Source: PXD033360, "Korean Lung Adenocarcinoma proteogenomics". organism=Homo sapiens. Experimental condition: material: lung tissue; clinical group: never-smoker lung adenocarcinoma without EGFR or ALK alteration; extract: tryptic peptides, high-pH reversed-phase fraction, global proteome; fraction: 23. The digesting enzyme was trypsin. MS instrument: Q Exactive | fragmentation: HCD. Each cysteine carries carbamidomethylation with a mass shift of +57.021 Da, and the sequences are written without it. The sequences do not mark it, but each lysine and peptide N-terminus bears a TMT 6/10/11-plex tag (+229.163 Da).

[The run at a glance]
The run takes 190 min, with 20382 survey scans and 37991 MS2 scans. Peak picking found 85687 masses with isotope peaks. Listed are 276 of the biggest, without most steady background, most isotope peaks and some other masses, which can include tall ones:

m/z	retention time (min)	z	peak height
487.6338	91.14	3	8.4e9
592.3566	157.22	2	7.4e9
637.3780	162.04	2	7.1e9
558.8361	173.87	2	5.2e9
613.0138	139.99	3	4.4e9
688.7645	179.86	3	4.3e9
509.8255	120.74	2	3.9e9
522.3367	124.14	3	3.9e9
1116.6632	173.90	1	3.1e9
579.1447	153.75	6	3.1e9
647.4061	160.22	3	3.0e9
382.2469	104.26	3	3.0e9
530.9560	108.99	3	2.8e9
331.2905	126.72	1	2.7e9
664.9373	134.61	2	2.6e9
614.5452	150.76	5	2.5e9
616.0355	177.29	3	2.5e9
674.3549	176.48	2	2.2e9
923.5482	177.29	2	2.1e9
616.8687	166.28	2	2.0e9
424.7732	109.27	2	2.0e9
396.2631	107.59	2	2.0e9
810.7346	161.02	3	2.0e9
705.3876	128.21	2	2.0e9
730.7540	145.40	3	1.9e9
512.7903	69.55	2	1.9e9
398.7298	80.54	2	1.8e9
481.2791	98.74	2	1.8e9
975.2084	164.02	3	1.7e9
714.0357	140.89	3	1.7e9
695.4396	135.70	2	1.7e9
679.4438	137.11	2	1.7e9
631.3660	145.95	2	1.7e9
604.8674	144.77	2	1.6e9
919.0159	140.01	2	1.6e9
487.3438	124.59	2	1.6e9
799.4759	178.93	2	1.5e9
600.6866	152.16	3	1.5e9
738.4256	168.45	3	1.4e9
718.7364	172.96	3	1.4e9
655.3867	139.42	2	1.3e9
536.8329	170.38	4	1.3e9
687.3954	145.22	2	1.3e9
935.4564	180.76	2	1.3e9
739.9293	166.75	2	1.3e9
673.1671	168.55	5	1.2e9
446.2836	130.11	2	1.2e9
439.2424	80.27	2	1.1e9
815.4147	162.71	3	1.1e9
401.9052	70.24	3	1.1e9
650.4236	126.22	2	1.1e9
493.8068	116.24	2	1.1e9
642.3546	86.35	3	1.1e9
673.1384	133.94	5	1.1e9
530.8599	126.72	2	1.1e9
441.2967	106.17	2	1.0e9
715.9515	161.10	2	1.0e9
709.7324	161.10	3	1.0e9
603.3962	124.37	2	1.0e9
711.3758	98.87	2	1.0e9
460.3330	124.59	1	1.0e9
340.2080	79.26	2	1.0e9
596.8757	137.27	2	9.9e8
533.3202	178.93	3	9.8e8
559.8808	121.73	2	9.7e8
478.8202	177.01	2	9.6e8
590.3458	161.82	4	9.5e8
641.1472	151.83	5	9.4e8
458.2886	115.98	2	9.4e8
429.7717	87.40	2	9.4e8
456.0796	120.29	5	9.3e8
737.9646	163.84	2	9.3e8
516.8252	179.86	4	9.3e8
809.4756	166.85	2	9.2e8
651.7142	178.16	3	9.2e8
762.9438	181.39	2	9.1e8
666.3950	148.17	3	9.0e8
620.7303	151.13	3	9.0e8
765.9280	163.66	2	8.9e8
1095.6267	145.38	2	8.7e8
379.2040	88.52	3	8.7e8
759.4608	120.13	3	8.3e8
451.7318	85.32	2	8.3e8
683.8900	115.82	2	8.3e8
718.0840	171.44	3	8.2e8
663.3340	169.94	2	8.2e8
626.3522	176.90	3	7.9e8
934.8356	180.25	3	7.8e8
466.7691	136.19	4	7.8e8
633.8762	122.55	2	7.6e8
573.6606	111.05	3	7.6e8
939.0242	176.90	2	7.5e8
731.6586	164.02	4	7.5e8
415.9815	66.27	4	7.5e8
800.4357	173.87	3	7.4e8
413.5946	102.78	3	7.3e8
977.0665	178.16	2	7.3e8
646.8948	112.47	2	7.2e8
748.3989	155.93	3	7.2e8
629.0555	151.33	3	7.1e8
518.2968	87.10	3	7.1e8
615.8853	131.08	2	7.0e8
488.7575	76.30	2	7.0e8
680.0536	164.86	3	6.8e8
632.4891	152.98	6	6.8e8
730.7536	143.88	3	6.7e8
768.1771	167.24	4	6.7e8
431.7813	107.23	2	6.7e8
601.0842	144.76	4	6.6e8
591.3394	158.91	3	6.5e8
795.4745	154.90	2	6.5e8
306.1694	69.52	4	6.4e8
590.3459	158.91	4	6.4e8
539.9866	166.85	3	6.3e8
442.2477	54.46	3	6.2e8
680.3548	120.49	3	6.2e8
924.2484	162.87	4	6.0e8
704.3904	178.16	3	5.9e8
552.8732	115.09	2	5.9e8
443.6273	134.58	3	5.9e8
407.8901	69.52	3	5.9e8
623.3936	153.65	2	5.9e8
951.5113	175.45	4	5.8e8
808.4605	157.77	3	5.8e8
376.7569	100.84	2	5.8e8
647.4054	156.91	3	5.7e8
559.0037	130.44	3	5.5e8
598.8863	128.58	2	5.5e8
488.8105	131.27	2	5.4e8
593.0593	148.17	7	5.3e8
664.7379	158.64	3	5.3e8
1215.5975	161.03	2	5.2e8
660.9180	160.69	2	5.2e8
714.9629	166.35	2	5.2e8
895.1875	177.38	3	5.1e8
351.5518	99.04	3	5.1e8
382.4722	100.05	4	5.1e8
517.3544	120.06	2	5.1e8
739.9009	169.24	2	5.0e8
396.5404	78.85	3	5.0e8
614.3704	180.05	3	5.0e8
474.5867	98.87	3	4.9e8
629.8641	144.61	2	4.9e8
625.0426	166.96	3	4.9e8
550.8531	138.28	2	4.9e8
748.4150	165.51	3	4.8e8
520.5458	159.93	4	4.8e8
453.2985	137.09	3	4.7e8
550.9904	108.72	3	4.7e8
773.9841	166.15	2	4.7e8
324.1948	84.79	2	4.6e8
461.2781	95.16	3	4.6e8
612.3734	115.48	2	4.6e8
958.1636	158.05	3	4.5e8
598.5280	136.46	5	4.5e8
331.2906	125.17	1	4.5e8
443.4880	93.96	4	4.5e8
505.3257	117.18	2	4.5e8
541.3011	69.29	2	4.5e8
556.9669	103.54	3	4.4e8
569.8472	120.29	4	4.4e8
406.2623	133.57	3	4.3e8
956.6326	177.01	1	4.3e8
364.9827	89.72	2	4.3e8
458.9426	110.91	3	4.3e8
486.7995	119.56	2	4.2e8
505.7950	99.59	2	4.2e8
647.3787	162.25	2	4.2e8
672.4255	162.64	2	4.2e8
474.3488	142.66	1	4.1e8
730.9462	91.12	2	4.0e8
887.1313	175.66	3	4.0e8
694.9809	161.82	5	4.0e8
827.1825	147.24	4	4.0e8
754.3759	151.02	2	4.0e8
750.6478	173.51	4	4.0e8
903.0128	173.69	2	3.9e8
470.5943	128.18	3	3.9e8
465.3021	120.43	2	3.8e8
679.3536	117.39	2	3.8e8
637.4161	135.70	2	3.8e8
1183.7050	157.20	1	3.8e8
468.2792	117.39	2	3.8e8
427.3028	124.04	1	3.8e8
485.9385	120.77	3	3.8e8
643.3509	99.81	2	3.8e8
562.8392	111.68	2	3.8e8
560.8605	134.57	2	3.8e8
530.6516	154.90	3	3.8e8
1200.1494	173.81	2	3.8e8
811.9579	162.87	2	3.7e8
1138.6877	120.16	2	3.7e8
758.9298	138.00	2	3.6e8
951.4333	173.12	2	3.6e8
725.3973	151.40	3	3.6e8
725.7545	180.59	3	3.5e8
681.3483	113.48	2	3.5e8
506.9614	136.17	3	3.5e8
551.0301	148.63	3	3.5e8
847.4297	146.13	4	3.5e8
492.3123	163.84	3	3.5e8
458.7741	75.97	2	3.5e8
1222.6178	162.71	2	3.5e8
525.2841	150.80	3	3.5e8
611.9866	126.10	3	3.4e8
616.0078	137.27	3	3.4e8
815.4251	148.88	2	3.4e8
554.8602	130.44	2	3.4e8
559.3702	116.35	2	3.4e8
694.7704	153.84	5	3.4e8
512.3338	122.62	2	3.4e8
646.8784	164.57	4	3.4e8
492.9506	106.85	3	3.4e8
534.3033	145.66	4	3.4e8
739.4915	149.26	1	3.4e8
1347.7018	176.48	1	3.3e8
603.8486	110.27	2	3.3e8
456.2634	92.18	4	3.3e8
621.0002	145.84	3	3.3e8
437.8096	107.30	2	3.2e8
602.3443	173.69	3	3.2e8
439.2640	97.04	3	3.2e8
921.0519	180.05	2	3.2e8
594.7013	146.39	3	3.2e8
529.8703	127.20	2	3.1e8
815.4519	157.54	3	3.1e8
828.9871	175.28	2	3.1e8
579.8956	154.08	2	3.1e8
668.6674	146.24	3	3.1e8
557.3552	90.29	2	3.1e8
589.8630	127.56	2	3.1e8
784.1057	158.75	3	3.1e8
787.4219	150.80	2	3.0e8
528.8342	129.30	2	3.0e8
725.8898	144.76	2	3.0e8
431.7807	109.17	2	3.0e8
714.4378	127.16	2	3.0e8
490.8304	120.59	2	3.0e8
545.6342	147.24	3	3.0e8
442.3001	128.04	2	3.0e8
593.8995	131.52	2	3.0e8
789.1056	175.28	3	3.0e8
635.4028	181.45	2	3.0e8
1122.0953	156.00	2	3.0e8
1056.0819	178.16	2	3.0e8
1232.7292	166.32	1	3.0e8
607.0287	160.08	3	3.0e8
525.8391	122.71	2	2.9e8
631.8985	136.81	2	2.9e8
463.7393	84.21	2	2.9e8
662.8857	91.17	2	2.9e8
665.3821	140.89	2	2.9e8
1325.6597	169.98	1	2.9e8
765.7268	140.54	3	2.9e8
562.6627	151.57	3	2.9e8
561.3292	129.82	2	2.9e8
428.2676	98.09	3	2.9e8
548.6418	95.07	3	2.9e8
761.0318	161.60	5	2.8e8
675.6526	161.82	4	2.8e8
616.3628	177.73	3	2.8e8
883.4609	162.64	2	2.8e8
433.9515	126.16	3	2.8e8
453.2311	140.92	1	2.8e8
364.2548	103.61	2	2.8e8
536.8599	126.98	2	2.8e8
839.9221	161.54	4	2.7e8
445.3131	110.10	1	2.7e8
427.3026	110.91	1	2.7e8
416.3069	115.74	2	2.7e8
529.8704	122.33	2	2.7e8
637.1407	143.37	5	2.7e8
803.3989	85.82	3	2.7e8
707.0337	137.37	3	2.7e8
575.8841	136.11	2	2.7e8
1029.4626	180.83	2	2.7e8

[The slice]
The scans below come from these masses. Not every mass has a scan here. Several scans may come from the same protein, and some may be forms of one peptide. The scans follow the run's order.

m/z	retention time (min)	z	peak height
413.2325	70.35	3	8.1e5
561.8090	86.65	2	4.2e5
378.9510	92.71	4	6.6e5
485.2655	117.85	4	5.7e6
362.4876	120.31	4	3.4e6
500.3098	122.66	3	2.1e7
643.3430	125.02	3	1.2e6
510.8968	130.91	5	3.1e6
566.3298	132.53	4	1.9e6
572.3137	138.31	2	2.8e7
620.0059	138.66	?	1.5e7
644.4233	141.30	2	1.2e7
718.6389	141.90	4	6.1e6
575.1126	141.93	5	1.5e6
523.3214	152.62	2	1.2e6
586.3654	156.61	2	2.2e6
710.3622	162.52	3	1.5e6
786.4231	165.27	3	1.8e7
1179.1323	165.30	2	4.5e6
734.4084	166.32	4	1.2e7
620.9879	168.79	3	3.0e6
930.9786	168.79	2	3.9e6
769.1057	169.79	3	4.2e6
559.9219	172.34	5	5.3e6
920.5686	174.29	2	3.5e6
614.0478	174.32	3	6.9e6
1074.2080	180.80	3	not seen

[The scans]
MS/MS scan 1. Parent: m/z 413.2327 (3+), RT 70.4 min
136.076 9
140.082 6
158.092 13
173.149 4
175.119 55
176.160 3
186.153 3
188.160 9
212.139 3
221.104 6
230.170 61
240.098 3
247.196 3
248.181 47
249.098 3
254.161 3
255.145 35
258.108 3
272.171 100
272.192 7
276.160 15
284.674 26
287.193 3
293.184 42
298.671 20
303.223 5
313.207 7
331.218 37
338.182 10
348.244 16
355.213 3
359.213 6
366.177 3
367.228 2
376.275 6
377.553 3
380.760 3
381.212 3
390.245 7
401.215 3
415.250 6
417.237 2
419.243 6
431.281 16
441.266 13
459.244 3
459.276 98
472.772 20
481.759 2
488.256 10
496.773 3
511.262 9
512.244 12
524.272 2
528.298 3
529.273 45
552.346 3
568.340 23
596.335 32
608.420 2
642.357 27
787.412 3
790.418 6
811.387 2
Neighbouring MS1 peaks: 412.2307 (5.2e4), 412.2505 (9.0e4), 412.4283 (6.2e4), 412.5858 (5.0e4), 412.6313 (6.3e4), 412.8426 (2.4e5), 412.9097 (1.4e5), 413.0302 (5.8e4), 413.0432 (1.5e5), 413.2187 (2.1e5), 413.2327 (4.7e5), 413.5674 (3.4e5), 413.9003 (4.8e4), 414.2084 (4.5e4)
Best match: TQHIQQ(deam)PR
Chance of being right: 0.99
Protein: Death-associated protein 1 (DAP, P51397)
Labelled peaks: y1-NH3 (158.09) | y1 (175.12) | cleaved tag (230.17) | y2-H2O (254.16) | y2-NH3 (255.15) | internal QQ(deam) (258.11) | y2 (272.17) | b3²⁺ (298.67) | a1 (303.22) | b1 (331.22) | b4²⁺ (355.21) | y3 (401.22) | b5²⁺ (419.24) | a2 (431.28) | b2-H2O (441.27) | b2 (459.28) | y4-H2O (511.26) | y4-NH3 (512.24) | y4 (529.27) | a3 (568.34) | b3 (596.34) | y5 (642.36)

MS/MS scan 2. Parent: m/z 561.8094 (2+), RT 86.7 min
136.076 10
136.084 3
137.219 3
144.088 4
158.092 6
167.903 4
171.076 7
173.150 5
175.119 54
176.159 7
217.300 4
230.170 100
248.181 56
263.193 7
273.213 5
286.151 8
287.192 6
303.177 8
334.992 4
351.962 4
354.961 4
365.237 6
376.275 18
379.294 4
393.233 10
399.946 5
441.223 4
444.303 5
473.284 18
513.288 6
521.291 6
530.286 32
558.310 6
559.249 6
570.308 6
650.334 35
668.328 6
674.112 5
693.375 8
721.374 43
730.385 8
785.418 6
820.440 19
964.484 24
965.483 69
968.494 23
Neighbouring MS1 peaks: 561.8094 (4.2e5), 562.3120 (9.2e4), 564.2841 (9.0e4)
Best match: YQEAVQR
Chance of being right: 0.99
Protein: Alpha-mannosidase 2C1 (MAN2C1, Q9NTJ4)
Labelled peaks: imm Y (136.08) | y1-NH3 (158.09) | y1 (175.12) | cleaved tag (230.17) | y2-NH3 (286.15) | y2 (303.18) | a1 (365.24) | b1 (393.23) | y4 (473.28) | b2 (521.29) | b3 (650.33) | a4 (693.38) | b4 (721.37) | y6 (730.39) | b5 (820.44)

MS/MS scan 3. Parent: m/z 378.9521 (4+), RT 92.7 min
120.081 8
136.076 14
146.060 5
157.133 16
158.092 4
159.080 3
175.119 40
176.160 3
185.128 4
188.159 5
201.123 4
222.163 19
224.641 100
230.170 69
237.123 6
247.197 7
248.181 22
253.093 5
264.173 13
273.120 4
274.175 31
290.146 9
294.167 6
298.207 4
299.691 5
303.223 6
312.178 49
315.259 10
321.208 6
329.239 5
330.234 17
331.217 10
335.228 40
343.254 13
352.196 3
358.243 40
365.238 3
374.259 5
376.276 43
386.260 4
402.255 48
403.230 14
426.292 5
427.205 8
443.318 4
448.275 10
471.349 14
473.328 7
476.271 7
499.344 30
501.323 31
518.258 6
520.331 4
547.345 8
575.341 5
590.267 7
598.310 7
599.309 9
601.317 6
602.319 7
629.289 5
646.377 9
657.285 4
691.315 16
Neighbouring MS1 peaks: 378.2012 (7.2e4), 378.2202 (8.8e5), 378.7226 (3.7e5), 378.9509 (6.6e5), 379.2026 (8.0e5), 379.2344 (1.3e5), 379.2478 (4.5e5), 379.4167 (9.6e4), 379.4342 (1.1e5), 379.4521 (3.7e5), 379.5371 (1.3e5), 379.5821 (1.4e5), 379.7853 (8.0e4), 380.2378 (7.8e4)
Best match: not identified

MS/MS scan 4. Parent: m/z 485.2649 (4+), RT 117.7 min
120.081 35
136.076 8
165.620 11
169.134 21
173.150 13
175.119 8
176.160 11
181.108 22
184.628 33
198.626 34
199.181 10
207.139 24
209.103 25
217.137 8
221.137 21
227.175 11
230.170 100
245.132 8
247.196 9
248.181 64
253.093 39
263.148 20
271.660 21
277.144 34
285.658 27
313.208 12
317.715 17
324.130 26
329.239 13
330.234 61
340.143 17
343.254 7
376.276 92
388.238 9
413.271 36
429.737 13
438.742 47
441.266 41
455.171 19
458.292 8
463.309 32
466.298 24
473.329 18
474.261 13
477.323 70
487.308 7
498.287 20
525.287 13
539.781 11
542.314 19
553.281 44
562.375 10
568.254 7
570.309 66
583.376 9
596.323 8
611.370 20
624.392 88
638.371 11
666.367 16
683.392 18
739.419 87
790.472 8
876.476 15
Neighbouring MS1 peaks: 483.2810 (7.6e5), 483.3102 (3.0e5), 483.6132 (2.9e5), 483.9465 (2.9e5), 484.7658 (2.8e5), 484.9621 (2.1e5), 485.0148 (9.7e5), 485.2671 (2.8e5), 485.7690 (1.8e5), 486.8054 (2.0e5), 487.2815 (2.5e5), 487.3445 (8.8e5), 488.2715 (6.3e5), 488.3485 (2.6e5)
Best match: M(ox)QELLMAHDFTK
Chance of being right: 0.90
Protein: EH domain-containing protein 2 (EHD2, Q9NZN4)
Labelled peaks: imm F (120.08) | cleaved tag (230.17) | internal AHD (324.13) | internal MAH (340.14) | y1 (376.28) | y5-H2O²⁺ (429.74) | y5²⁺ (438.74) | b2-CH4SO (441.27) | internal MAHD (455.17) | y6²⁺ (474.26) | y2 (477.32) | y7²⁺ (539.78) | b3-CH4SO (570.31) | y8²⁺ (596.32) | y3 (624.39) | b4-CH4SO (683.39) | y4 (739.42) | y5 (876.48)

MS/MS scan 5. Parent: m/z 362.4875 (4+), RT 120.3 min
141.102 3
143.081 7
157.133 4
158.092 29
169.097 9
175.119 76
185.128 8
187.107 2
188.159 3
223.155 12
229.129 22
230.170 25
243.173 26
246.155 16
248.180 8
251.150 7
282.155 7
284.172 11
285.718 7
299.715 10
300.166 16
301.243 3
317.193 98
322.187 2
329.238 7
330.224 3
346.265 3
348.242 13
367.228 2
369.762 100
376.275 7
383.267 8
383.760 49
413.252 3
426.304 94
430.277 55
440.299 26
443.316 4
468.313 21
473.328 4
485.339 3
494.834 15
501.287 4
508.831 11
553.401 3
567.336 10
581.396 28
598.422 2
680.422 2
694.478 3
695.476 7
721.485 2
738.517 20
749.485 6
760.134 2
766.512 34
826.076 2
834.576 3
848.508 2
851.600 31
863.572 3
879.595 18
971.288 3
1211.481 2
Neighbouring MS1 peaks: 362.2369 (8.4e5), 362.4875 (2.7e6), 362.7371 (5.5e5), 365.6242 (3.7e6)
Best match: VRLPALHIAAR at M+1
Chance of being right: 0.99
Protein: Ankyrin-1 (ANK1, P16157) (or a close relative)
Labelled peaks: internal PA-CO (141.10) | internal AA (143.08) | internal AL-CO (157.13) | y1-NH3 (158.09) | internal PA (169.10) | y1 (175.12) | internal AL (185.13) | internal LH-CO (223.16) | y2-NH3 (229.13) | cleaved tag (230.17) | b2²⁺ (243.17) | y2 (246.16) | internal LH (251.15) | y5²⁺ (284.17) | b3²⁺ (299.72) | y3-NH3 (300.17) | a1 (301.24) | y3 (317.19) | internal ALH (322.19) | b1 (329.24) | b4²⁺ (348.24) | b5²⁺ (383.76) | y4-NH3 (413.25) | y4 (430.28) | b6²⁺ (440.30) | b2-NH3 (468.31) | b2 (485.34) | b7²⁺ (508.83) | y5 (567.34) | b3-NH3 (581.40) | b3 (598.42) | y6 (680.42) | b4 (695.48) | a5 (738.52) | b5-NH3 (749.49) | b5 (766.51) | y8 (848.51) | a6 (851.60) | b6 (879.60)

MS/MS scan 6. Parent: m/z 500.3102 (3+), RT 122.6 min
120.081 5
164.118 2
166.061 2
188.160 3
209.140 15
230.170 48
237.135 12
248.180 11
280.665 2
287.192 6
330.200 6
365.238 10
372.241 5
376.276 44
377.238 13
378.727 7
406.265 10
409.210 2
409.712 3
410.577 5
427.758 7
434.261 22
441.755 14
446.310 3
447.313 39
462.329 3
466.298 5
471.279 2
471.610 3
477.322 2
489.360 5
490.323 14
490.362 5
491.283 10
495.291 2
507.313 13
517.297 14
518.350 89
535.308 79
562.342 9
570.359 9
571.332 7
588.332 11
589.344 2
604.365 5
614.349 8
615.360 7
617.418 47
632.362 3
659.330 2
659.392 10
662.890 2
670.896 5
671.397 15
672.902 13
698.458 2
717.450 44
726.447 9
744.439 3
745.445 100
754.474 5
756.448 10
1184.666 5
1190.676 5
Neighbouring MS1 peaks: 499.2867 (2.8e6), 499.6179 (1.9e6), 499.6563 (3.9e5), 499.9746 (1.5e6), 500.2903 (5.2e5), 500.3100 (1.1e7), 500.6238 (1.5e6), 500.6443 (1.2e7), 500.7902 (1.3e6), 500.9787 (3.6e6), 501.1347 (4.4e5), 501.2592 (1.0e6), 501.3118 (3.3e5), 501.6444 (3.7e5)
Best match: GFTPLHVAAK
Chance of being right: 0.99
Protein: Ankyrin-1 (ANK1, P16157) (or a close relative)
Labelled peaks: imm F (120.08) | internal HV-CO (209.14) | cleaved tag (230.17) | internal HV (237.14) | b1 (287.19) | y1 (376.28) | a2 (406.27) | b2 (434.26) | b6²⁺ (441.76) | y2 (447.31) | a3 (507.31) | b3-H2O (517.30) | y3 (518.35) | b3 (535.31) | internal PLHVAA (589.34) | a4 (604.37) | b4-H2O (614.35) | y4 (617.42) | b4 (632.36) | a5 (717.45) | b5 (745.45) | y5 (754.47)

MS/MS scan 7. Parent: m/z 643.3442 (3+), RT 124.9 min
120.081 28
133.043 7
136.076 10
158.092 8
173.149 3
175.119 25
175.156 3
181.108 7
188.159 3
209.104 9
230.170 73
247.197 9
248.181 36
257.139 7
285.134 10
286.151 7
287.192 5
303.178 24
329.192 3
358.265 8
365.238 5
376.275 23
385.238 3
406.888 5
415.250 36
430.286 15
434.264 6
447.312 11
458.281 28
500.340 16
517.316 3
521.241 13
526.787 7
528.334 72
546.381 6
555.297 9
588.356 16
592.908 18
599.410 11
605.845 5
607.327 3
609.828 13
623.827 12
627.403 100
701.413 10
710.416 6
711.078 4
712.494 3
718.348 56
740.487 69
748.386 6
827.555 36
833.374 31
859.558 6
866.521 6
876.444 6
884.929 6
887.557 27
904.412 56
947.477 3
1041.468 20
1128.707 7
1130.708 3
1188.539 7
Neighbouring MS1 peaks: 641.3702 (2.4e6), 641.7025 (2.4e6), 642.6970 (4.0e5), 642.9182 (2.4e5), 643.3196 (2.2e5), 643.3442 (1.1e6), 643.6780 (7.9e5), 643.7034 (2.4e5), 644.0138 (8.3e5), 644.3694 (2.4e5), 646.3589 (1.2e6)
Best match: GQLVLFHADGQTEQR
Chance of being right: 0.99
Protein: N-acetylglucosamine-1-phosphodiester alpha-N-acetylglucosaminidase (NAGPA, Q9UK23)
Labelled peaks: imm F (120.08) | y1-NH3 (158.09) | y1 (175.12) | internal HA-CO (181.11) | internal HA (209.10) | cleaved tag (230.17) | internal FH-CO (257.14) | internal FH (285.13) | y2-NH3 (286.15) | b1 (287.19) | y2 (303.18) | b2 (415.25) | a3 (500.34) | y9²⁺ (521.24) | b3 (528.33) | a4 (599.41) | b9²⁺ (605.85) | b4 (627.40) | a5 (712.49) | y6 (718.35) | b5 (740.49) | y13-H2O²⁺ (748.39) | y7 (833.37) | a6 (859.56) | b6 (887.56) | y8 (904.41) | y9 (1041.47) | y10 (1188.54)

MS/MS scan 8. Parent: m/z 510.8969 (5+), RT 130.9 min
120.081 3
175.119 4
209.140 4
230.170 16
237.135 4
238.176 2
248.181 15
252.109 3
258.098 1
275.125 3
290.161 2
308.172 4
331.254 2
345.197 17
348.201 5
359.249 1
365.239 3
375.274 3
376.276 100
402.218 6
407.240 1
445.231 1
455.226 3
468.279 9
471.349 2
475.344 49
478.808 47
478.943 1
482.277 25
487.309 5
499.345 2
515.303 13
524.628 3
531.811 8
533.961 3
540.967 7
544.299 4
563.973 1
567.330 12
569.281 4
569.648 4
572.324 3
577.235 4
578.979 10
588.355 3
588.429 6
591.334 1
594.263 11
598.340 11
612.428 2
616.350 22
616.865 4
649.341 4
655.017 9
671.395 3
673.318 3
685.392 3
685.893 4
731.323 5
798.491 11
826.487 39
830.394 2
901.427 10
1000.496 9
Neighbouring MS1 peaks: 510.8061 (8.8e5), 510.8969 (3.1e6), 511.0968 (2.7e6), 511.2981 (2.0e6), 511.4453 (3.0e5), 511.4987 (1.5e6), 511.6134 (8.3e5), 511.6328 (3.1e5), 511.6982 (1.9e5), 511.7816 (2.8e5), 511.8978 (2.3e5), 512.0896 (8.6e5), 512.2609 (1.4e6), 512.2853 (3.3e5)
Best match: N(deam)GLTPLHVAVHHNNLDIVK
Chance of being right: 0.99
Protein: Ankyrin-1 (ANK1, P16157)
Labelled peaks: internal HV-CO (209.14) | cleaved tag (230.17) | internal HV (237.14) | y2²⁺ (238.18) | internal HN (252.11) | internal HH (275.13) | internal HVA (308.17) | b1 (345.20) | internal PLH (348.20) | y1-NH3 (359.25) | y1 (376.28) | b2 (402.22) | internal HVAV (407.24) | internal AVHH (445.23) | y2 (475.34) | b7²⁺ (482.28) | a3 (487.31) | b3 (515.30) | b8²⁺ (531.81) | b13³⁺ (540.97) | b9²⁺ (567.33) | b14³⁺ (578.98) | a4 (588.36) | y3 (588.43) | b4-H2O (598.34) | b4 (616.35) | b10²⁺ (616.87) | b16³⁺ (655.02) | b11²⁺ (685.39) | b11²⁺ 13C (685.89) | a6 (798.49) | b6 (826.49)

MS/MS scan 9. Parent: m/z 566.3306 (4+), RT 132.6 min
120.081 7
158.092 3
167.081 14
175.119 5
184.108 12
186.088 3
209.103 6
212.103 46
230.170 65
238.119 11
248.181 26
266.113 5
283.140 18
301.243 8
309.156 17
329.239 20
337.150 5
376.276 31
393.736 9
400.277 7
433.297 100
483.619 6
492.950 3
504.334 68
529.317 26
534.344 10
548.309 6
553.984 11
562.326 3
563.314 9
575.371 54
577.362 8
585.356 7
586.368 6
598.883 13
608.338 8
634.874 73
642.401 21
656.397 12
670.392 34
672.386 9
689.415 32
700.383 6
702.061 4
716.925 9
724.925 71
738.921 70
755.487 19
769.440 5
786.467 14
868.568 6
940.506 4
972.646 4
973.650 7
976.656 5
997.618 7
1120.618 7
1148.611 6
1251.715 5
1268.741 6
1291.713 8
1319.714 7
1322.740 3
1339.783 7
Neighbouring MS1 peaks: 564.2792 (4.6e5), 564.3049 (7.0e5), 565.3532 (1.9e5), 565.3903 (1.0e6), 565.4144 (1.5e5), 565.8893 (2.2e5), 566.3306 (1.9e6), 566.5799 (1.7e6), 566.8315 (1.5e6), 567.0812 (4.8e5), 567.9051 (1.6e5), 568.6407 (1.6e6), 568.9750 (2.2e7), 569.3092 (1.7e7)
Best match: VAELLLERDAHPNAAGK
Chance of being right: 0.99
Protein: Ankyrin-1 (ANK1, P16157)
Labelled peaks: internal NA-CO (158.09) | internal PN-CO (184.11) | internal NA (186.09) | internal AH (209.10) | internal PN (212.10) | cleaved tag (230.17) | internal PNA (283.14) | a1 (301.24) | b1 (329.24) | y1 (376.28) | y6²⁺ (393.74) | b2 (400.28) | y2 (433.30) | b11³⁺ (492.95) | y3 (504.33) | b3 (529.32) | b13³⁺ (563.31) | y4 (575.37) | b8²⁺ (577.36) | b9²⁺ (634.87) | b4 (642.40) | b10²⁺ (670.39) | y5-NH3 (672.39) | y5 (689.42) | b11²⁺ (738.92) | b5 (755.49) | y6-NH3 (769.44) | y6 (786.47) | b6 (868.57) | b7 (997.62) | b9-NH3 (1251.72) | b9 (1268.74) | b10-NH3 (1322.74) | b10 (1339.78)

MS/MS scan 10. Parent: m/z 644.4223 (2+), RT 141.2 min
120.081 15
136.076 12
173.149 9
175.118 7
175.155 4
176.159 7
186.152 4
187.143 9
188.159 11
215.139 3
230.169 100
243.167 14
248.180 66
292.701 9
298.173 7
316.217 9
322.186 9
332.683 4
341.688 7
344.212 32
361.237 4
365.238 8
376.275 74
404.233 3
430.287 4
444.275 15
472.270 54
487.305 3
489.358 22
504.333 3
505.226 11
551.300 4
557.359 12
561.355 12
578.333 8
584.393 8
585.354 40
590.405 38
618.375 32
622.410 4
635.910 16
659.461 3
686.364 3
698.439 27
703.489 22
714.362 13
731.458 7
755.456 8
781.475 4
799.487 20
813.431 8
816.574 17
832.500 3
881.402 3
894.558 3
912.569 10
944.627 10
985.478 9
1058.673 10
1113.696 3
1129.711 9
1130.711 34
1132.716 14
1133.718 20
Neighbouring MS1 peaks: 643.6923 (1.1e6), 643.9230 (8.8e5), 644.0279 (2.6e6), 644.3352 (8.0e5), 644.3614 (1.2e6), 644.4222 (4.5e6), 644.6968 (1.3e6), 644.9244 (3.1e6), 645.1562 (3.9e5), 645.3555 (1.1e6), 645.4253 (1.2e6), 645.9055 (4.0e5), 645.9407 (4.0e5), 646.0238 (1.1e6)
Best match: NQLLTLK
Chance of being right: 0.99
Protein: Tubulin-specific chaperone E (TBCE, Q15813)
Labelled peaks: internal LT-CO (187.14) | internal LT (215.14) | cleaved tag (230.17) | a1 (316.22) | b1 (344.21) | y1 (376.28) | a2 (444.28) | b2 (472.27) | y2 (489.36) | a3 (557.36) | b3 (585.35) | y3 (590.41) | precursor-NH3²⁺ (635.91) | b4 (698.44) | y4 (703.49) | b5-H2O (781.48) | b5 (799.49) | y5 (816.57) | b6-H2O (894.56) | b6 (912.57) | y6 (944.63)

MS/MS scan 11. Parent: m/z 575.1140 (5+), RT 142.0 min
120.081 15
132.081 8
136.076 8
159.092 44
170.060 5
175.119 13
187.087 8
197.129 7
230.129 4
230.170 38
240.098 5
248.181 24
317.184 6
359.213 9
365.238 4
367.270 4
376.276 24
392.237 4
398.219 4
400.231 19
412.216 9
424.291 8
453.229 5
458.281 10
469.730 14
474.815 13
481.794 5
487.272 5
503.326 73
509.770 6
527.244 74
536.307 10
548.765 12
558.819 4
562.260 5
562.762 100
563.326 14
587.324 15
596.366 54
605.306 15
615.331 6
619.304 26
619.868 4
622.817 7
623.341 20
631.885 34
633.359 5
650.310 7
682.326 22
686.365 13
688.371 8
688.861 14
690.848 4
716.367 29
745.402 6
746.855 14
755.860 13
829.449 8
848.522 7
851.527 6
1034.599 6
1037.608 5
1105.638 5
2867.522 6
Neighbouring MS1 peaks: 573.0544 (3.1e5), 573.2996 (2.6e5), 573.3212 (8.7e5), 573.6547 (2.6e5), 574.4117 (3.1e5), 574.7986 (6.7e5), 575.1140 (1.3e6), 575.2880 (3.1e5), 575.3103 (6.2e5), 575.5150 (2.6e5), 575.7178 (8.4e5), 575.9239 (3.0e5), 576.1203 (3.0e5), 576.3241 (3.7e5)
Best match: QEQAHDDAIWSVAWGTNKK
Chance of being right: 0.90
Other contenders: EQQAHDDAIWSVAWGTNKK, probability 0.05
The peaks leave doubt about the order of one residue pair.
Protein: Superkiller complex protein 8 (SKIC8, Q9GZS3)
Labelled peaks for the first candidate: imm W (159.09) | cleaved tag (230.17) | y2²⁺ (367.27) | y1 (376.28) | b5²⁺ (412.22) | y3²⁺ (424.29) | b6²⁺ (469.73) | y4²⁺ (474.82) | b2 (487.27) | y5²⁺ (503.33) | b7²⁺ (527.24) | b8²⁺ (562.76) | y6²⁺ (596.37) | b3 (615.33) | b9²⁺ (619.30) | y7²⁺ (631.89) | b4 (686.37) | b11-H2O²⁺ (746.86) | b11²⁺ (755.86)

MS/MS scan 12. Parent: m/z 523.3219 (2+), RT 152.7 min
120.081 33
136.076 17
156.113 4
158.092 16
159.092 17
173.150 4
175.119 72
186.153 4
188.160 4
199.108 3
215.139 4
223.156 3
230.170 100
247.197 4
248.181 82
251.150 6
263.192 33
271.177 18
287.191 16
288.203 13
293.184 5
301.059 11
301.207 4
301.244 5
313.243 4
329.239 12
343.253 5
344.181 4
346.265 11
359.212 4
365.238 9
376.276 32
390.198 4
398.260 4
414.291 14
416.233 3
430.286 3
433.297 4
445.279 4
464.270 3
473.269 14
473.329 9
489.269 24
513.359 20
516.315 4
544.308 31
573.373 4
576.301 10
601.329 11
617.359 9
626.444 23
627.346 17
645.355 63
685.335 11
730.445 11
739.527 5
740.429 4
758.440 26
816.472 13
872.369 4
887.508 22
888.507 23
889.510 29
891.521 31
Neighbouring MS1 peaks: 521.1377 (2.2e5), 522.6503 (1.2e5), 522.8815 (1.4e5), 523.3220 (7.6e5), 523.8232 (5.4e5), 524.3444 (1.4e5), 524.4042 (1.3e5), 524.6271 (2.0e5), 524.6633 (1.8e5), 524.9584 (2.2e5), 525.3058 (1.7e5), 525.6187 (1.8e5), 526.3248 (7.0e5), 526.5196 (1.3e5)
Best match: GWATLLR
Chance of being right: 0.95
Protein: DDB1- and CUL4-associated factor 10 (DCAF10, Q5QP82)
Labelled peaks: y1-NH3 (158.09) | imm W (159.09) | y1 (175.12) | cleaved tag (230.17) | y2-NH3 (271.18) | b1 (287.19) | y2 (288.20) | a2 (445.28) | b2 (473.27) | a3 (516.32) | b3 (544.31) | y5 (573.37) | a4 (617.36) | b4-H2O (627.35) | b4 (645.36) | a5 (730.45) | b5-H2O (740.43) | b5 (758.44)

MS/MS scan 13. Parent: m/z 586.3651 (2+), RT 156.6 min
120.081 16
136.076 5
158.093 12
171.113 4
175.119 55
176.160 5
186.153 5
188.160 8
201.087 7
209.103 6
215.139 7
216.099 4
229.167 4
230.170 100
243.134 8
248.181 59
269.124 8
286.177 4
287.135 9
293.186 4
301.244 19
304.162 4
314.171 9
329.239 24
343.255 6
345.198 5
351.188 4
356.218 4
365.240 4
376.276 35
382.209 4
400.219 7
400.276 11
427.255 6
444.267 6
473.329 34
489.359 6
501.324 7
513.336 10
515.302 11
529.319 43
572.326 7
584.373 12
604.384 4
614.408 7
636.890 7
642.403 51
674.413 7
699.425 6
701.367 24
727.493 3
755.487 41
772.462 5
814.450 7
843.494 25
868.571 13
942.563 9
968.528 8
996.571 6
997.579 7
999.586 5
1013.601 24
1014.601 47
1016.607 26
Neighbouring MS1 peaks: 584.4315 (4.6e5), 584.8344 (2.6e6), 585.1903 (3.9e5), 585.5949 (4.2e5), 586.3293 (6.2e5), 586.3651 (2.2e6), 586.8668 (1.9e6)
Against scan 9, this peptide measures about 1090.58 Da lighter. Shared peaks include scan 9's b1, b2, b3, b4, b5 and b6.
Best match: VAELLLER
Chance of being right: 0.99
Protein: Ankyrin-1 (ANK1, P16157) (or a close relative)
Labelled peaks: y1-NH3 (158.09) | y1 (175.12) | cleaved tag (230.17) | y2-NH3 (287.14) | a1 (301.24) | y2 (304.16) | internal AEL (314.17) | b1 (329.24) | internal ELL (356.22) | y3-NH3 (400.22) | b2 (400.28) | internal AELL (427.26) | a3 (501.32) | b3 (529.32) | a4 (614.41) | b4 (642.40) | a5 (727.49) | b5 (755.49) | y6 (772.46) | y7 (843.49) | b6 (868.57)

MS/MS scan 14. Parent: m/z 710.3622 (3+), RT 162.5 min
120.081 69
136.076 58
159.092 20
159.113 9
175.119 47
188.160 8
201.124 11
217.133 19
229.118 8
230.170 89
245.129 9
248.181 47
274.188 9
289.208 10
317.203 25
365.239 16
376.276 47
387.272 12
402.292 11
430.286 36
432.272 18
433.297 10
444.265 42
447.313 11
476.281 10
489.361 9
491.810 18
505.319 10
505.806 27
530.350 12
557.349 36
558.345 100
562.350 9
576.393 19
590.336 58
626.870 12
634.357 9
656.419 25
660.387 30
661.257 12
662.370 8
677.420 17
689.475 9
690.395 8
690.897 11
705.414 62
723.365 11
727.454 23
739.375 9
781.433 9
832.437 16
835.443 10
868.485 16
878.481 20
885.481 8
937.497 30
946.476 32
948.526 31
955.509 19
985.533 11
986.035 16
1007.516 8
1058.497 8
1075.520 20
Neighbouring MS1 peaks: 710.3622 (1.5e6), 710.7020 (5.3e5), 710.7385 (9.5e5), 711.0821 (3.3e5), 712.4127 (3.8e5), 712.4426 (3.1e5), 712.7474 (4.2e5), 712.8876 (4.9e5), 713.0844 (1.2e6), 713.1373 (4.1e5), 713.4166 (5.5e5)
Best match: SLQFYSVENGDCLLVR
Chance of being right: 0.90
Protein: Tubulin-specific chaperone E (TBCE, Q15813)
Labelled peaks: imm F (120.08) | imm Y (136.08) | y1 (175.12) | internal VE-CO (201.12) | internal VE (229.12) | cleaved tag (230.17) | y2 (274.19) | a1 (289.21) | b1 (317.20) | y3 (387.27) | a2 (402.29) | b2 (430.29) | a3 (530.35) | b3 (558.35) | y5 (660.39) | a4 (677.42) | b4 (705.41) | y7 (832.44) | b5 (868.49) | b6-H2O (937.50) | y8 (946.48) | b6 (955.51) | y9-NH3 (1058.50) | y9 (1075.52)

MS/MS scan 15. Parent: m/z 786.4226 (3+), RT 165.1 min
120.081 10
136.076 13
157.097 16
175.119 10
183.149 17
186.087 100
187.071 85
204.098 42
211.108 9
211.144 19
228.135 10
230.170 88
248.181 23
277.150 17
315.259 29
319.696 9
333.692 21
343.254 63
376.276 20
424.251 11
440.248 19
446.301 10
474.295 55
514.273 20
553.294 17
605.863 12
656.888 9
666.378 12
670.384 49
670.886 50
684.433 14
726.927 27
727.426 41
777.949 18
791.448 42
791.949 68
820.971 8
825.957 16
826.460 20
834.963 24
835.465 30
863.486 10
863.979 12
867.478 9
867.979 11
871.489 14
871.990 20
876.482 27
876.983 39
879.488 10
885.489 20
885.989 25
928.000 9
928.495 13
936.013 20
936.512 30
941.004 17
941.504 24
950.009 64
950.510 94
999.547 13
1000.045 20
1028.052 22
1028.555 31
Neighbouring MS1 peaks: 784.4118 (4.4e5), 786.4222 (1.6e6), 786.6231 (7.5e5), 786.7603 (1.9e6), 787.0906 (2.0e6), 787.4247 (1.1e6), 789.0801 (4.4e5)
Best match: LMPLLRQEELESTEVGVQG
Chance of being right: 0.99
Protein: EH domain-containing protein 2 (EHD2, Q9NZN4)
Labelled peaks: internal VG (157.10) | internal PL-CO (183.15) | y2-H2O (186.09) | y2-NH3 (187.07) | y2 (204.10) | internal PL (211.14) | internal VQ (228.14) | cleaved tag (230.17) | a1 (315.26) | b1 (343.25) | a2 (446.30) | b2 (474.30) | b8²⁺ (605.86) | b9²⁺ (670.38) | b9²⁺ 13C (670.89) | b4 (684.43) | b10²⁺ (726.93) | b10²⁺ 13C (727.43) | b11²⁺ (791.45) | b11²⁺ 13C (791.95) | b12-H2O²⁺ (825.96) | b12-H2O²⁺ 13C (826.46) | b12²⁺ (834.96) | b12²⁺ 13C (835.47) | b13-H2O²⁺ (876.48) | b13-NH3²⁺ (876.98) | b13²⁺ (885.49) | b13²⁺ 13C (885.99) | b14-H2O²⁺ (941.00) | b14-NH3²⁺ (941.50) | b14²⁺ (950.01) | b14²⁺ 13C (950.51) | b15²⁺ (999.55) | b15²⁺ 13C (1000.05) | b16²⁺ (1028.05) | b16²⁺ 13C (1028.56)

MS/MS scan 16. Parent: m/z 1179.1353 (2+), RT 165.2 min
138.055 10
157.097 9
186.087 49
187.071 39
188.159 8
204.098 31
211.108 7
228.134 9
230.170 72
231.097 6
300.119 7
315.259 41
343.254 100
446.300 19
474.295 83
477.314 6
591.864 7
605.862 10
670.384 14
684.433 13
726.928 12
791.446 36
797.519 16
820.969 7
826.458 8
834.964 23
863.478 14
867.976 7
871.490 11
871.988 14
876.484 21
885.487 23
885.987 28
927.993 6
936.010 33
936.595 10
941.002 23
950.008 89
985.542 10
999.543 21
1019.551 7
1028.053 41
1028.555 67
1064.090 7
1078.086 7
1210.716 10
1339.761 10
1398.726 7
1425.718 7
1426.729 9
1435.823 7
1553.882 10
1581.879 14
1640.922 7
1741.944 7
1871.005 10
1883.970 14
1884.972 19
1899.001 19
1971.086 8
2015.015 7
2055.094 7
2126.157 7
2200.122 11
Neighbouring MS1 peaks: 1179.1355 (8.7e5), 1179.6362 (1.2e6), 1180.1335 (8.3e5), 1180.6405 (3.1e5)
Same neutral mass as scan 15, at another charge and at about the same time. The peaks in common include scan 15's b10²⁺, b11²⁺, b12²⁺, b13²⁺, b14²⁺, b15²⁺, b16²⁺ and y2.
Best match: LMPLLRQEELESTEVGVQG
Chance of being right: 0.99
Protein: EH domain-containing protein 2 (EHD2, Q9NZN4)
Labelled peaks: internal VG (157.10) | y2-H2O (186.09) | y2-NH3 (187.07) | y2 (204.10) | internal VQ (228.13) | cleaved tag (230.17) | internal TE (231.10) | a1 (315.26) | b1 (343.25) | a2 (446.30) | b2 (474.30) | b9²⁺ (670.38) | b4 (684.43) | b10²⁺ (726.93) | b11²⁺ (791.45) | b5 (797.52) | b12-NH3²⁺ (826.46) | b12²⁺ (834.96) | b13-H2O²⁺ (876.48) | b13²⁺ (885.49) | b13²⁺ 13C (885.99) | b6-NH3 (936.60) | b14-H2O²⁺ (941.00) | b14²⁺ (950.01) | b15²⁺ (999.54) | b16²⁺ (1028.05) | b16²⁺ 13C (1028.56) | b8 (1210.72) | b9 (1339.76) | b10-NH3 (1435.82) | a11 (1553.88) | b11 (1581.88) | a14 (1871.01) | y17 (1883.97) | y17 13C (1884.97) | b14 (1899.00) | y18 (2015.02) | b16 (2055.09)

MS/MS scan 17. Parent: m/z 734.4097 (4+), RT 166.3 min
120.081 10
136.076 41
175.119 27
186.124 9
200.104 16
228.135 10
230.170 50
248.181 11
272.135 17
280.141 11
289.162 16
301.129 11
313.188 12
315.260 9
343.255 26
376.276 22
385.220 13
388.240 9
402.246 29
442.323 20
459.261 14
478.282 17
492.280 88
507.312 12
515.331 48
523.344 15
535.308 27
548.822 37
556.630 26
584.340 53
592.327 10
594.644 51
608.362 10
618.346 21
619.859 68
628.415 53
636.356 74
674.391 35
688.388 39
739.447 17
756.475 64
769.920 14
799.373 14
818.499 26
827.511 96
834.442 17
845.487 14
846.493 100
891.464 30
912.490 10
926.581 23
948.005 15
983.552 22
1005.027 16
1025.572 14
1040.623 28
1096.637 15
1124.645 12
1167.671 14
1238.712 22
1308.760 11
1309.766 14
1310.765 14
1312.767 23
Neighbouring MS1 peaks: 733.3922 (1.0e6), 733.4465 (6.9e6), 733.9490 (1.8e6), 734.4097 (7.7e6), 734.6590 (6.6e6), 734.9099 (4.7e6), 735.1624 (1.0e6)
Best match: TGFTPLHIAAHYENLNVAQLLLNR
Chance of being right: 0.99
Protein: Ankyrin-1 (ANK1, P16157)
Labelled peaks: imm F (120.08) | imm Y (136.08) | y1 (175.12) | internal AQ (200.10) | internal NL (228.14) | cleaved tag (230.17) | y2-NH3 (272.14) | internal AAH (280.14) | y2 (289.16) | internal HY (301.13) | internal AQL (313.19) | y3-NH3 (385.22) | b2 (388.24) | y3 (402.25) | b11³⁺ (459.26) | b7²⁺ (492.28) | a3 (507.31) | y4 (515.33) | b3 (535.31) | b8²⁺ (548.82) | b13³⁺ (556.63) | b9²⁺ (584.34) | b14³⁺ (594.64) | a4 (608.36) | b4-H2O (618.35) | b10²⁺ (619.86) | y5 (628.42) | b4 (636.36) | b11²⁺ (688.39) | y6-NH3 (739.45) | y6 (756.48) | b12²⁺ (769.92) | a6 (818.50) | y7 (827.51) | b13²⁺ (834.44) | b6 (846.49) | b14²⁺ (891.46) | y8 (926.58) | b15²⁺ (948.01) | b7 (983.55) | b16²⁺ (1005.03) | y9 (1040.62) | b8 (1096.64) | b9 (1167.67) | b10 (1238.71)

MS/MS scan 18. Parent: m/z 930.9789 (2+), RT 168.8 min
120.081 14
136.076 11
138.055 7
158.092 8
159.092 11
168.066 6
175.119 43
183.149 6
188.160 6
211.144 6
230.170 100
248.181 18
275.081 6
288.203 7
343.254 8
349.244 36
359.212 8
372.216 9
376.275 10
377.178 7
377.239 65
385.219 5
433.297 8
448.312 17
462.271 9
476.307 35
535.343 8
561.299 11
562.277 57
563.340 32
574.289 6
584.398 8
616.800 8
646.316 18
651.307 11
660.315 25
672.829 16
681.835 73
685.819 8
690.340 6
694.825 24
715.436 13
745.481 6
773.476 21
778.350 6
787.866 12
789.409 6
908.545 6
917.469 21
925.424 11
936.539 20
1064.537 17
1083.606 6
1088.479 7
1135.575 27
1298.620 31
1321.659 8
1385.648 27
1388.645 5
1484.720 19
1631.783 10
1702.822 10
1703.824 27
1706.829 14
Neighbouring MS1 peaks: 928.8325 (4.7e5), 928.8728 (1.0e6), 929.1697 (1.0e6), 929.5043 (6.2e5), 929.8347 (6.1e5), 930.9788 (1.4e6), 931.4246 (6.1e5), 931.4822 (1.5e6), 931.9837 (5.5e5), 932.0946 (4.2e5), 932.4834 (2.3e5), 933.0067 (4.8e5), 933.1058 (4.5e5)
Best match: FVSPLYFTDCNLR
Chance of being right: 0.99
Protein: Alpha-mannosidase 2C1 (MAN2C1, Q9NTJ4)
Labelled peaks: imm F (120.08) | imm Y (136.08) | y1-NH3 (158.09) | y1 (175.12) | internal PL-CO (183.15) | internal PL (211.14) | cleaved tag (230.17) | internal CN (275.08) | y2 (288.20) | a1 (349.24) | b1 (377.24) | y3-NH3 (385.22) | a2 (448.31) | b2 (476.31) | a3 (535.34) | y4 (562.28) | b3 (563.34) | a5 (745.48) | b5 (773.48) | y6 (778.35) | a6 (908.55) | y7 (925.42) | b6 (936.54) | b7 (1083.61) | y8 (1088.48) | y10 (1298.62) | y11 (1385.65) | y12 (1484.72)

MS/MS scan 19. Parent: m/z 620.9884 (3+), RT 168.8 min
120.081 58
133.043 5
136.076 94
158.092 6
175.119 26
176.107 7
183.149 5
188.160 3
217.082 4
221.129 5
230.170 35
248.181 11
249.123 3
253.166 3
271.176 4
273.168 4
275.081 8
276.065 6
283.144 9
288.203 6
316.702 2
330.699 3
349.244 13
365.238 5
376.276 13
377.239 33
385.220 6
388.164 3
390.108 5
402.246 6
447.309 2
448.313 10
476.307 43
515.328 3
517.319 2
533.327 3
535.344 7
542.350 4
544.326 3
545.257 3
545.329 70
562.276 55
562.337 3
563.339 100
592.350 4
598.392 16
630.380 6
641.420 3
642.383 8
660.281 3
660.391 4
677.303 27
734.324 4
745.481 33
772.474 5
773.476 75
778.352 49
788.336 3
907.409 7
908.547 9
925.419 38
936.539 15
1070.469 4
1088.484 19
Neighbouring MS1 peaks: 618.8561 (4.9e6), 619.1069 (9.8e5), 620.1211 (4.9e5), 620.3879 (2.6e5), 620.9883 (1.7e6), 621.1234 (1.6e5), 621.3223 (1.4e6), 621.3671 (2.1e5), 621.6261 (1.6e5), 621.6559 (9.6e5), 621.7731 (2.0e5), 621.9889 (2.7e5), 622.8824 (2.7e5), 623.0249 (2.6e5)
The same neutral mass as scan 18, at another charge and at about the same time. Shared peaks include scan 18's b5, b6, y1, y2, y4, y6, y7 and y8.
Best match: FVSPLYFTDCNLR
Chance of being right: 0.99
Protein: Alpha-mannosidase 2C1 (MAN2C1, Q9NTJ4)
Labelled peaks: imm F (120.08) | imm C(cam) (133.04) | imm Y (136.08) | y1-NH3 (158.09) | y1 (175.12) | internal TD (217.08) | internal FT-CO (221.13) | cleaved tag (230.17) | internal FT (249.12) | y2-NH3 (271.18) | internal CN (275.08) | internal DC (276.07) | y2 (288.20) | a1 (349.24) | b1 (377.24) | y3-NH3 (385.22) | internal CNL (388.16) | internal DCN (390.11) | y3 (402.25) | a2 (448.31) | b2 (476.31) | a3 (535.34) | b3-H2O (545.33) | y4 (562.28) | b3 (563.34) | b4-H2O (642.38) | y5-NH3 (660.28) | b4 (660.39) | y5 (677.30) | a5 (745.48) | b5 (773.48) | y6 (778.35) | y7-H2O (907.41) | a6 (908.55) | y7 (925.42) | b6 (936.54) | y8-H2O (1070.47) | y8 (1088.48)

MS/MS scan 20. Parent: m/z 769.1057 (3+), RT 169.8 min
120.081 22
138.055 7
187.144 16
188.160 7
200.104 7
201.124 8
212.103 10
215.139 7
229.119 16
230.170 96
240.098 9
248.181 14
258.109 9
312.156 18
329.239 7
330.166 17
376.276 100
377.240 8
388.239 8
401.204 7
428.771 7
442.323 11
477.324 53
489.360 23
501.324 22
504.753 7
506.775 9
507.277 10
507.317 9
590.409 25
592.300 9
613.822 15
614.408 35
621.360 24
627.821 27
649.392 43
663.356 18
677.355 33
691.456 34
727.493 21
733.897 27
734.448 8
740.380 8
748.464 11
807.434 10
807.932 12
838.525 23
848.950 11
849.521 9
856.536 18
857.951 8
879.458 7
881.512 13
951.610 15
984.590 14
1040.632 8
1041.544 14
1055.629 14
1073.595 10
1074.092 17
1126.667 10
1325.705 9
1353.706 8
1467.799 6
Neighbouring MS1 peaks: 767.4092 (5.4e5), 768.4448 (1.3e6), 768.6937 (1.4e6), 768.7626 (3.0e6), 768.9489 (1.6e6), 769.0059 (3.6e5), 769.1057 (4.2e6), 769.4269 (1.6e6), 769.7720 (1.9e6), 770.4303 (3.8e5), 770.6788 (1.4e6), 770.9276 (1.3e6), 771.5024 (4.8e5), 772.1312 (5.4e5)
Best match: FFSEREASAVLFTITK at M+1
Chance of being right: 0.99
Protein: Ribosomal protein S6 kinase alpha-3 (RPS6KA3, P51812)
Labelled peaks: imm F (120.08) | cleaved tag (230.17) | y1 (376.28) | b1 (377.24) | y2 (477.32) | b6-NH3²⁺ (504.75) | y3 (590.41) | b8²⁺ (592.30) | b9²⁺ (627.82) | b10²⁺ (677.36) | y4 (691.46) | b11²⁺ (733.90) | b4 (740.38) | b12²⁺ (807.43) | b12²⁺ 13C (807.93) | y5 (838.53) | b13-H2O²⁺ (848.95) | b13²⁺ (857.95) | b5-NH3 (879.46) | y6 (951.61) | a10 (1325.71) | b10 (1353.71)

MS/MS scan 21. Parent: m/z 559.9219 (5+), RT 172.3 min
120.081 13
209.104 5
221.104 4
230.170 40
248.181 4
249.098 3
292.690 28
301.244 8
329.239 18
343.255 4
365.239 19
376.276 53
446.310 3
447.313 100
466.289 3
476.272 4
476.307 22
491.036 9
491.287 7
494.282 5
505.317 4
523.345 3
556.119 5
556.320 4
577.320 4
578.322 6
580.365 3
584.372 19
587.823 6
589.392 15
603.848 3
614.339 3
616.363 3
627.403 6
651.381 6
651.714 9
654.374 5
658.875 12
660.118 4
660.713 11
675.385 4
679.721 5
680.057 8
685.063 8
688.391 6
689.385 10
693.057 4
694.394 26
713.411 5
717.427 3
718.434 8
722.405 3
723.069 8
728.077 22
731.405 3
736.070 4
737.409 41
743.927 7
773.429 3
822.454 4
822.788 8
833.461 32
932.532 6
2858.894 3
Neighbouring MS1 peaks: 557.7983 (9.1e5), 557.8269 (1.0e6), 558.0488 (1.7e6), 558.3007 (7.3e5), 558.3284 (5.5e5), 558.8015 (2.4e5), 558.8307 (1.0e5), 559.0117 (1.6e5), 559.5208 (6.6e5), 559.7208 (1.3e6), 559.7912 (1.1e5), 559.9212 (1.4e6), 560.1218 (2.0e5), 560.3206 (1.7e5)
Best match: none found

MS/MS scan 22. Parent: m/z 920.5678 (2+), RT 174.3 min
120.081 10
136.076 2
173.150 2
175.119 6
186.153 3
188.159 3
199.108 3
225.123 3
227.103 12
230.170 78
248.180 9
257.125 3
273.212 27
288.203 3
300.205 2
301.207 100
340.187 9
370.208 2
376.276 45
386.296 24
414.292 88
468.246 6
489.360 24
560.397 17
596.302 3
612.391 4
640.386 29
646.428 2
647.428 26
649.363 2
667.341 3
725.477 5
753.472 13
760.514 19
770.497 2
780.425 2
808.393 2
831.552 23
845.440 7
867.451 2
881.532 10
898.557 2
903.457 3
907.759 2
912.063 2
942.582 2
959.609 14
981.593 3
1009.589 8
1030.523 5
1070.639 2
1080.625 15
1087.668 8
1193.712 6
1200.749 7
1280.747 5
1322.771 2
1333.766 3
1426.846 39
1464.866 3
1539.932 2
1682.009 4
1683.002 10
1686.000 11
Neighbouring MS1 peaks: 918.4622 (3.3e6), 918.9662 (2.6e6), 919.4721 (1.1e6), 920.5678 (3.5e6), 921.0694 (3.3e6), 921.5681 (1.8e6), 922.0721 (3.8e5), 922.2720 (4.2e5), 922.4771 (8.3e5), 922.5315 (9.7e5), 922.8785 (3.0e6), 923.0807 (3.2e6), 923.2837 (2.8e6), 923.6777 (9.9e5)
Best match: ALPELQQALSALK
Chance of being right: 0.99
Protein: NAD(+) hydrolase SARM1 (SARM1, Q6SZW1)
Labelled peaks: internal PE-CO (199.11) | internal PE (227.10) | cleaved tag (230.17) | internal QQ (257.13) | a1 (273.21) | b1 (301.21) | internal LPE (340.19) | internal LQQ (370.21) | y1 (376.28) | a2 (386.30) | b2 (414.29) | internal PELQ (468.25) | y2 (489.36) | y3 (560.40) | internal PELQQ (596.30) | a4 (612.39) | b4 (640.39) | y4 (647.43) | internal PELQQA (667.34) | a5 (725.48) | b5 (753.47) | y5 (760.51) | y6 (831.55) | b6 (881.53) | precursor-NH3²⁺ (912.06) | y7-NH3 (942.58) | y7 (959.61) | a7 (981.59) | b7 (1009.59) | y8-NH3 (1070.64) | b8 (1080.63) | y8 (1087.67) | b9 (1193.71) | y9 (1200.75) | b10 (1280.75) | b11-H2O (1333.77) | y11 (1426.85) | b12 (1464.87) | y12 (1539.93)

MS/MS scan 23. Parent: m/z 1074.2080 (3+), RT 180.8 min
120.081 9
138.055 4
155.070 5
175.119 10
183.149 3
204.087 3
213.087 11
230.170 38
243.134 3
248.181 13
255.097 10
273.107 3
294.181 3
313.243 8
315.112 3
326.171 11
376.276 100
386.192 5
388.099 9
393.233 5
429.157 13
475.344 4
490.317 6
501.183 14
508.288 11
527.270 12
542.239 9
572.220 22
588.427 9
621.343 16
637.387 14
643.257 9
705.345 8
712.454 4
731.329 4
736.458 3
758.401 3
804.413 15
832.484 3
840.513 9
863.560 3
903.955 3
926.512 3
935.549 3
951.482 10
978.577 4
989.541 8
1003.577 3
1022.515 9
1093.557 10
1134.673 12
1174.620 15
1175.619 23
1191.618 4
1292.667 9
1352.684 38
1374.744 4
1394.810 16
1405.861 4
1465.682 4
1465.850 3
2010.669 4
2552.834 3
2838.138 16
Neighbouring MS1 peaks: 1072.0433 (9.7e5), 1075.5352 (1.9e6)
Best match: TDVCVFAAQEDLETMQAFAQVFNK
Chance of being right: 0.90
Protein: eIF5-mimic protein 2 (BZW1, Q7L1Q6)
Labelled peaks: imm F (120.08) | cleaved tag (230.17) | y1 (376.28) | y2 (490.32) | y3 (637.39) | b4 (705.35) | y4 (736.46) | b5 (804.41) | y6 (935.55) | b6 (951.48) | b7 (1022.52) | b8 (1093.56) | b11 (1465.68)

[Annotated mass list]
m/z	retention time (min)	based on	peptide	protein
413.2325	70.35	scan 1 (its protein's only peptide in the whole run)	TQHIQQ(deam)PR	DAP (rests on one peptide)
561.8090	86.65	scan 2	YQEAVQR	MAN2C1
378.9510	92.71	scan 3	unknown	-
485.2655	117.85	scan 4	M(ox)QELLMAHDFTK	EHD2
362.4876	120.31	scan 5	VRLPALHIAAR at M+1	ANK1 (or a close relative)
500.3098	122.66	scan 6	GFTPLHVAAK	ANK1 (or a close relative)
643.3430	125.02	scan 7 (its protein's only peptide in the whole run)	GQLVLFHADGQTEQR	NAGPA (rests on one peptide)
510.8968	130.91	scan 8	N(deam)GLTPLHVAVHHNNLDIVK	ANK1
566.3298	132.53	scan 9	VAELLLERDAHPNAAGK	ANK1
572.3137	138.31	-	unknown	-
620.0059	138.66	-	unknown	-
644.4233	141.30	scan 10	NQLLTLK	TBCE
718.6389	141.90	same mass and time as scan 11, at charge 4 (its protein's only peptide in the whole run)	QEQAHDDAIWSVAWGTNKK	SKIC8 (rests on one peptide)
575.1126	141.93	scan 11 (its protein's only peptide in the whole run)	QEQAHDDAIWSVAWGTNKK	SKIC8 (rests on one peptide)
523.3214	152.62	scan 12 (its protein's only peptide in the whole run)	GWATLLR	DCAF10 (rests on one peptide)
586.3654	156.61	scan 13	VAELLLER	ANK1 (or a close relative)
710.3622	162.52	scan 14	SLQFYSVENGDCLLVR	TBCE
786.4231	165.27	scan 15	LMPLLRQEELESTEVGVQG	EHD2
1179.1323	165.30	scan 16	LMPLLRQEELESTEVGVQG	EHD2
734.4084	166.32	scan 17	TGFTPLHIAAHYENLNVAQLLLNR	ANK1
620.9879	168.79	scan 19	FVSPLYFTDCNLR	MAN2C1
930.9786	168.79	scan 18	FVSPLYFTDCNLR	MAN2C1
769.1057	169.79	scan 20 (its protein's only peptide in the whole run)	FFSEREASAVLFTITK at M+1	RPS6KA3 (rests on one peptide)
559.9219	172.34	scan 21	unknown	-
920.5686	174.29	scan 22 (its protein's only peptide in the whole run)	ALPELQQALSALK	SARM1 (rests on one peptide)
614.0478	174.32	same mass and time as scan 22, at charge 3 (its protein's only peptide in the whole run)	ALPELQQALSALK	SARM1 (rests on one peptide)
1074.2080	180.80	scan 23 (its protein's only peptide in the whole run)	TDVCVFAAQEDLETMQAFAQVFNK	BZW1 (rests on one peptide)

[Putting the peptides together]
- Scans 2, 18 and 19: 2 peptides of Alpha-mannosidase 2C1 (MAN2C1, Q9NTJ4). These scans cover residues 20-32 and 56-62 of its 1040 residues.
- Scans 4, 15 and 16: 2 peptides of EH domain-containing protein 2 (EHD2, Q9NZN4). These scans cover residues 359-370 and 393-411 of its 543 residues.
- Scans 5, 6, 8, 9, 13 and 17: 6 peptides of Ankyrin-1 (ANK1, P16157). These scans cover residues 172-182, 205-228, 536-545 and 551-586 of its 1881 residues. 3 of the peptides could also come from a close relative.
- Scans 10 and 14: 2 peptides of Tubulin-specific chaperone E (TBCE, Q15813). These scans cover residues 443-449 and 511-526 of its 527 residues.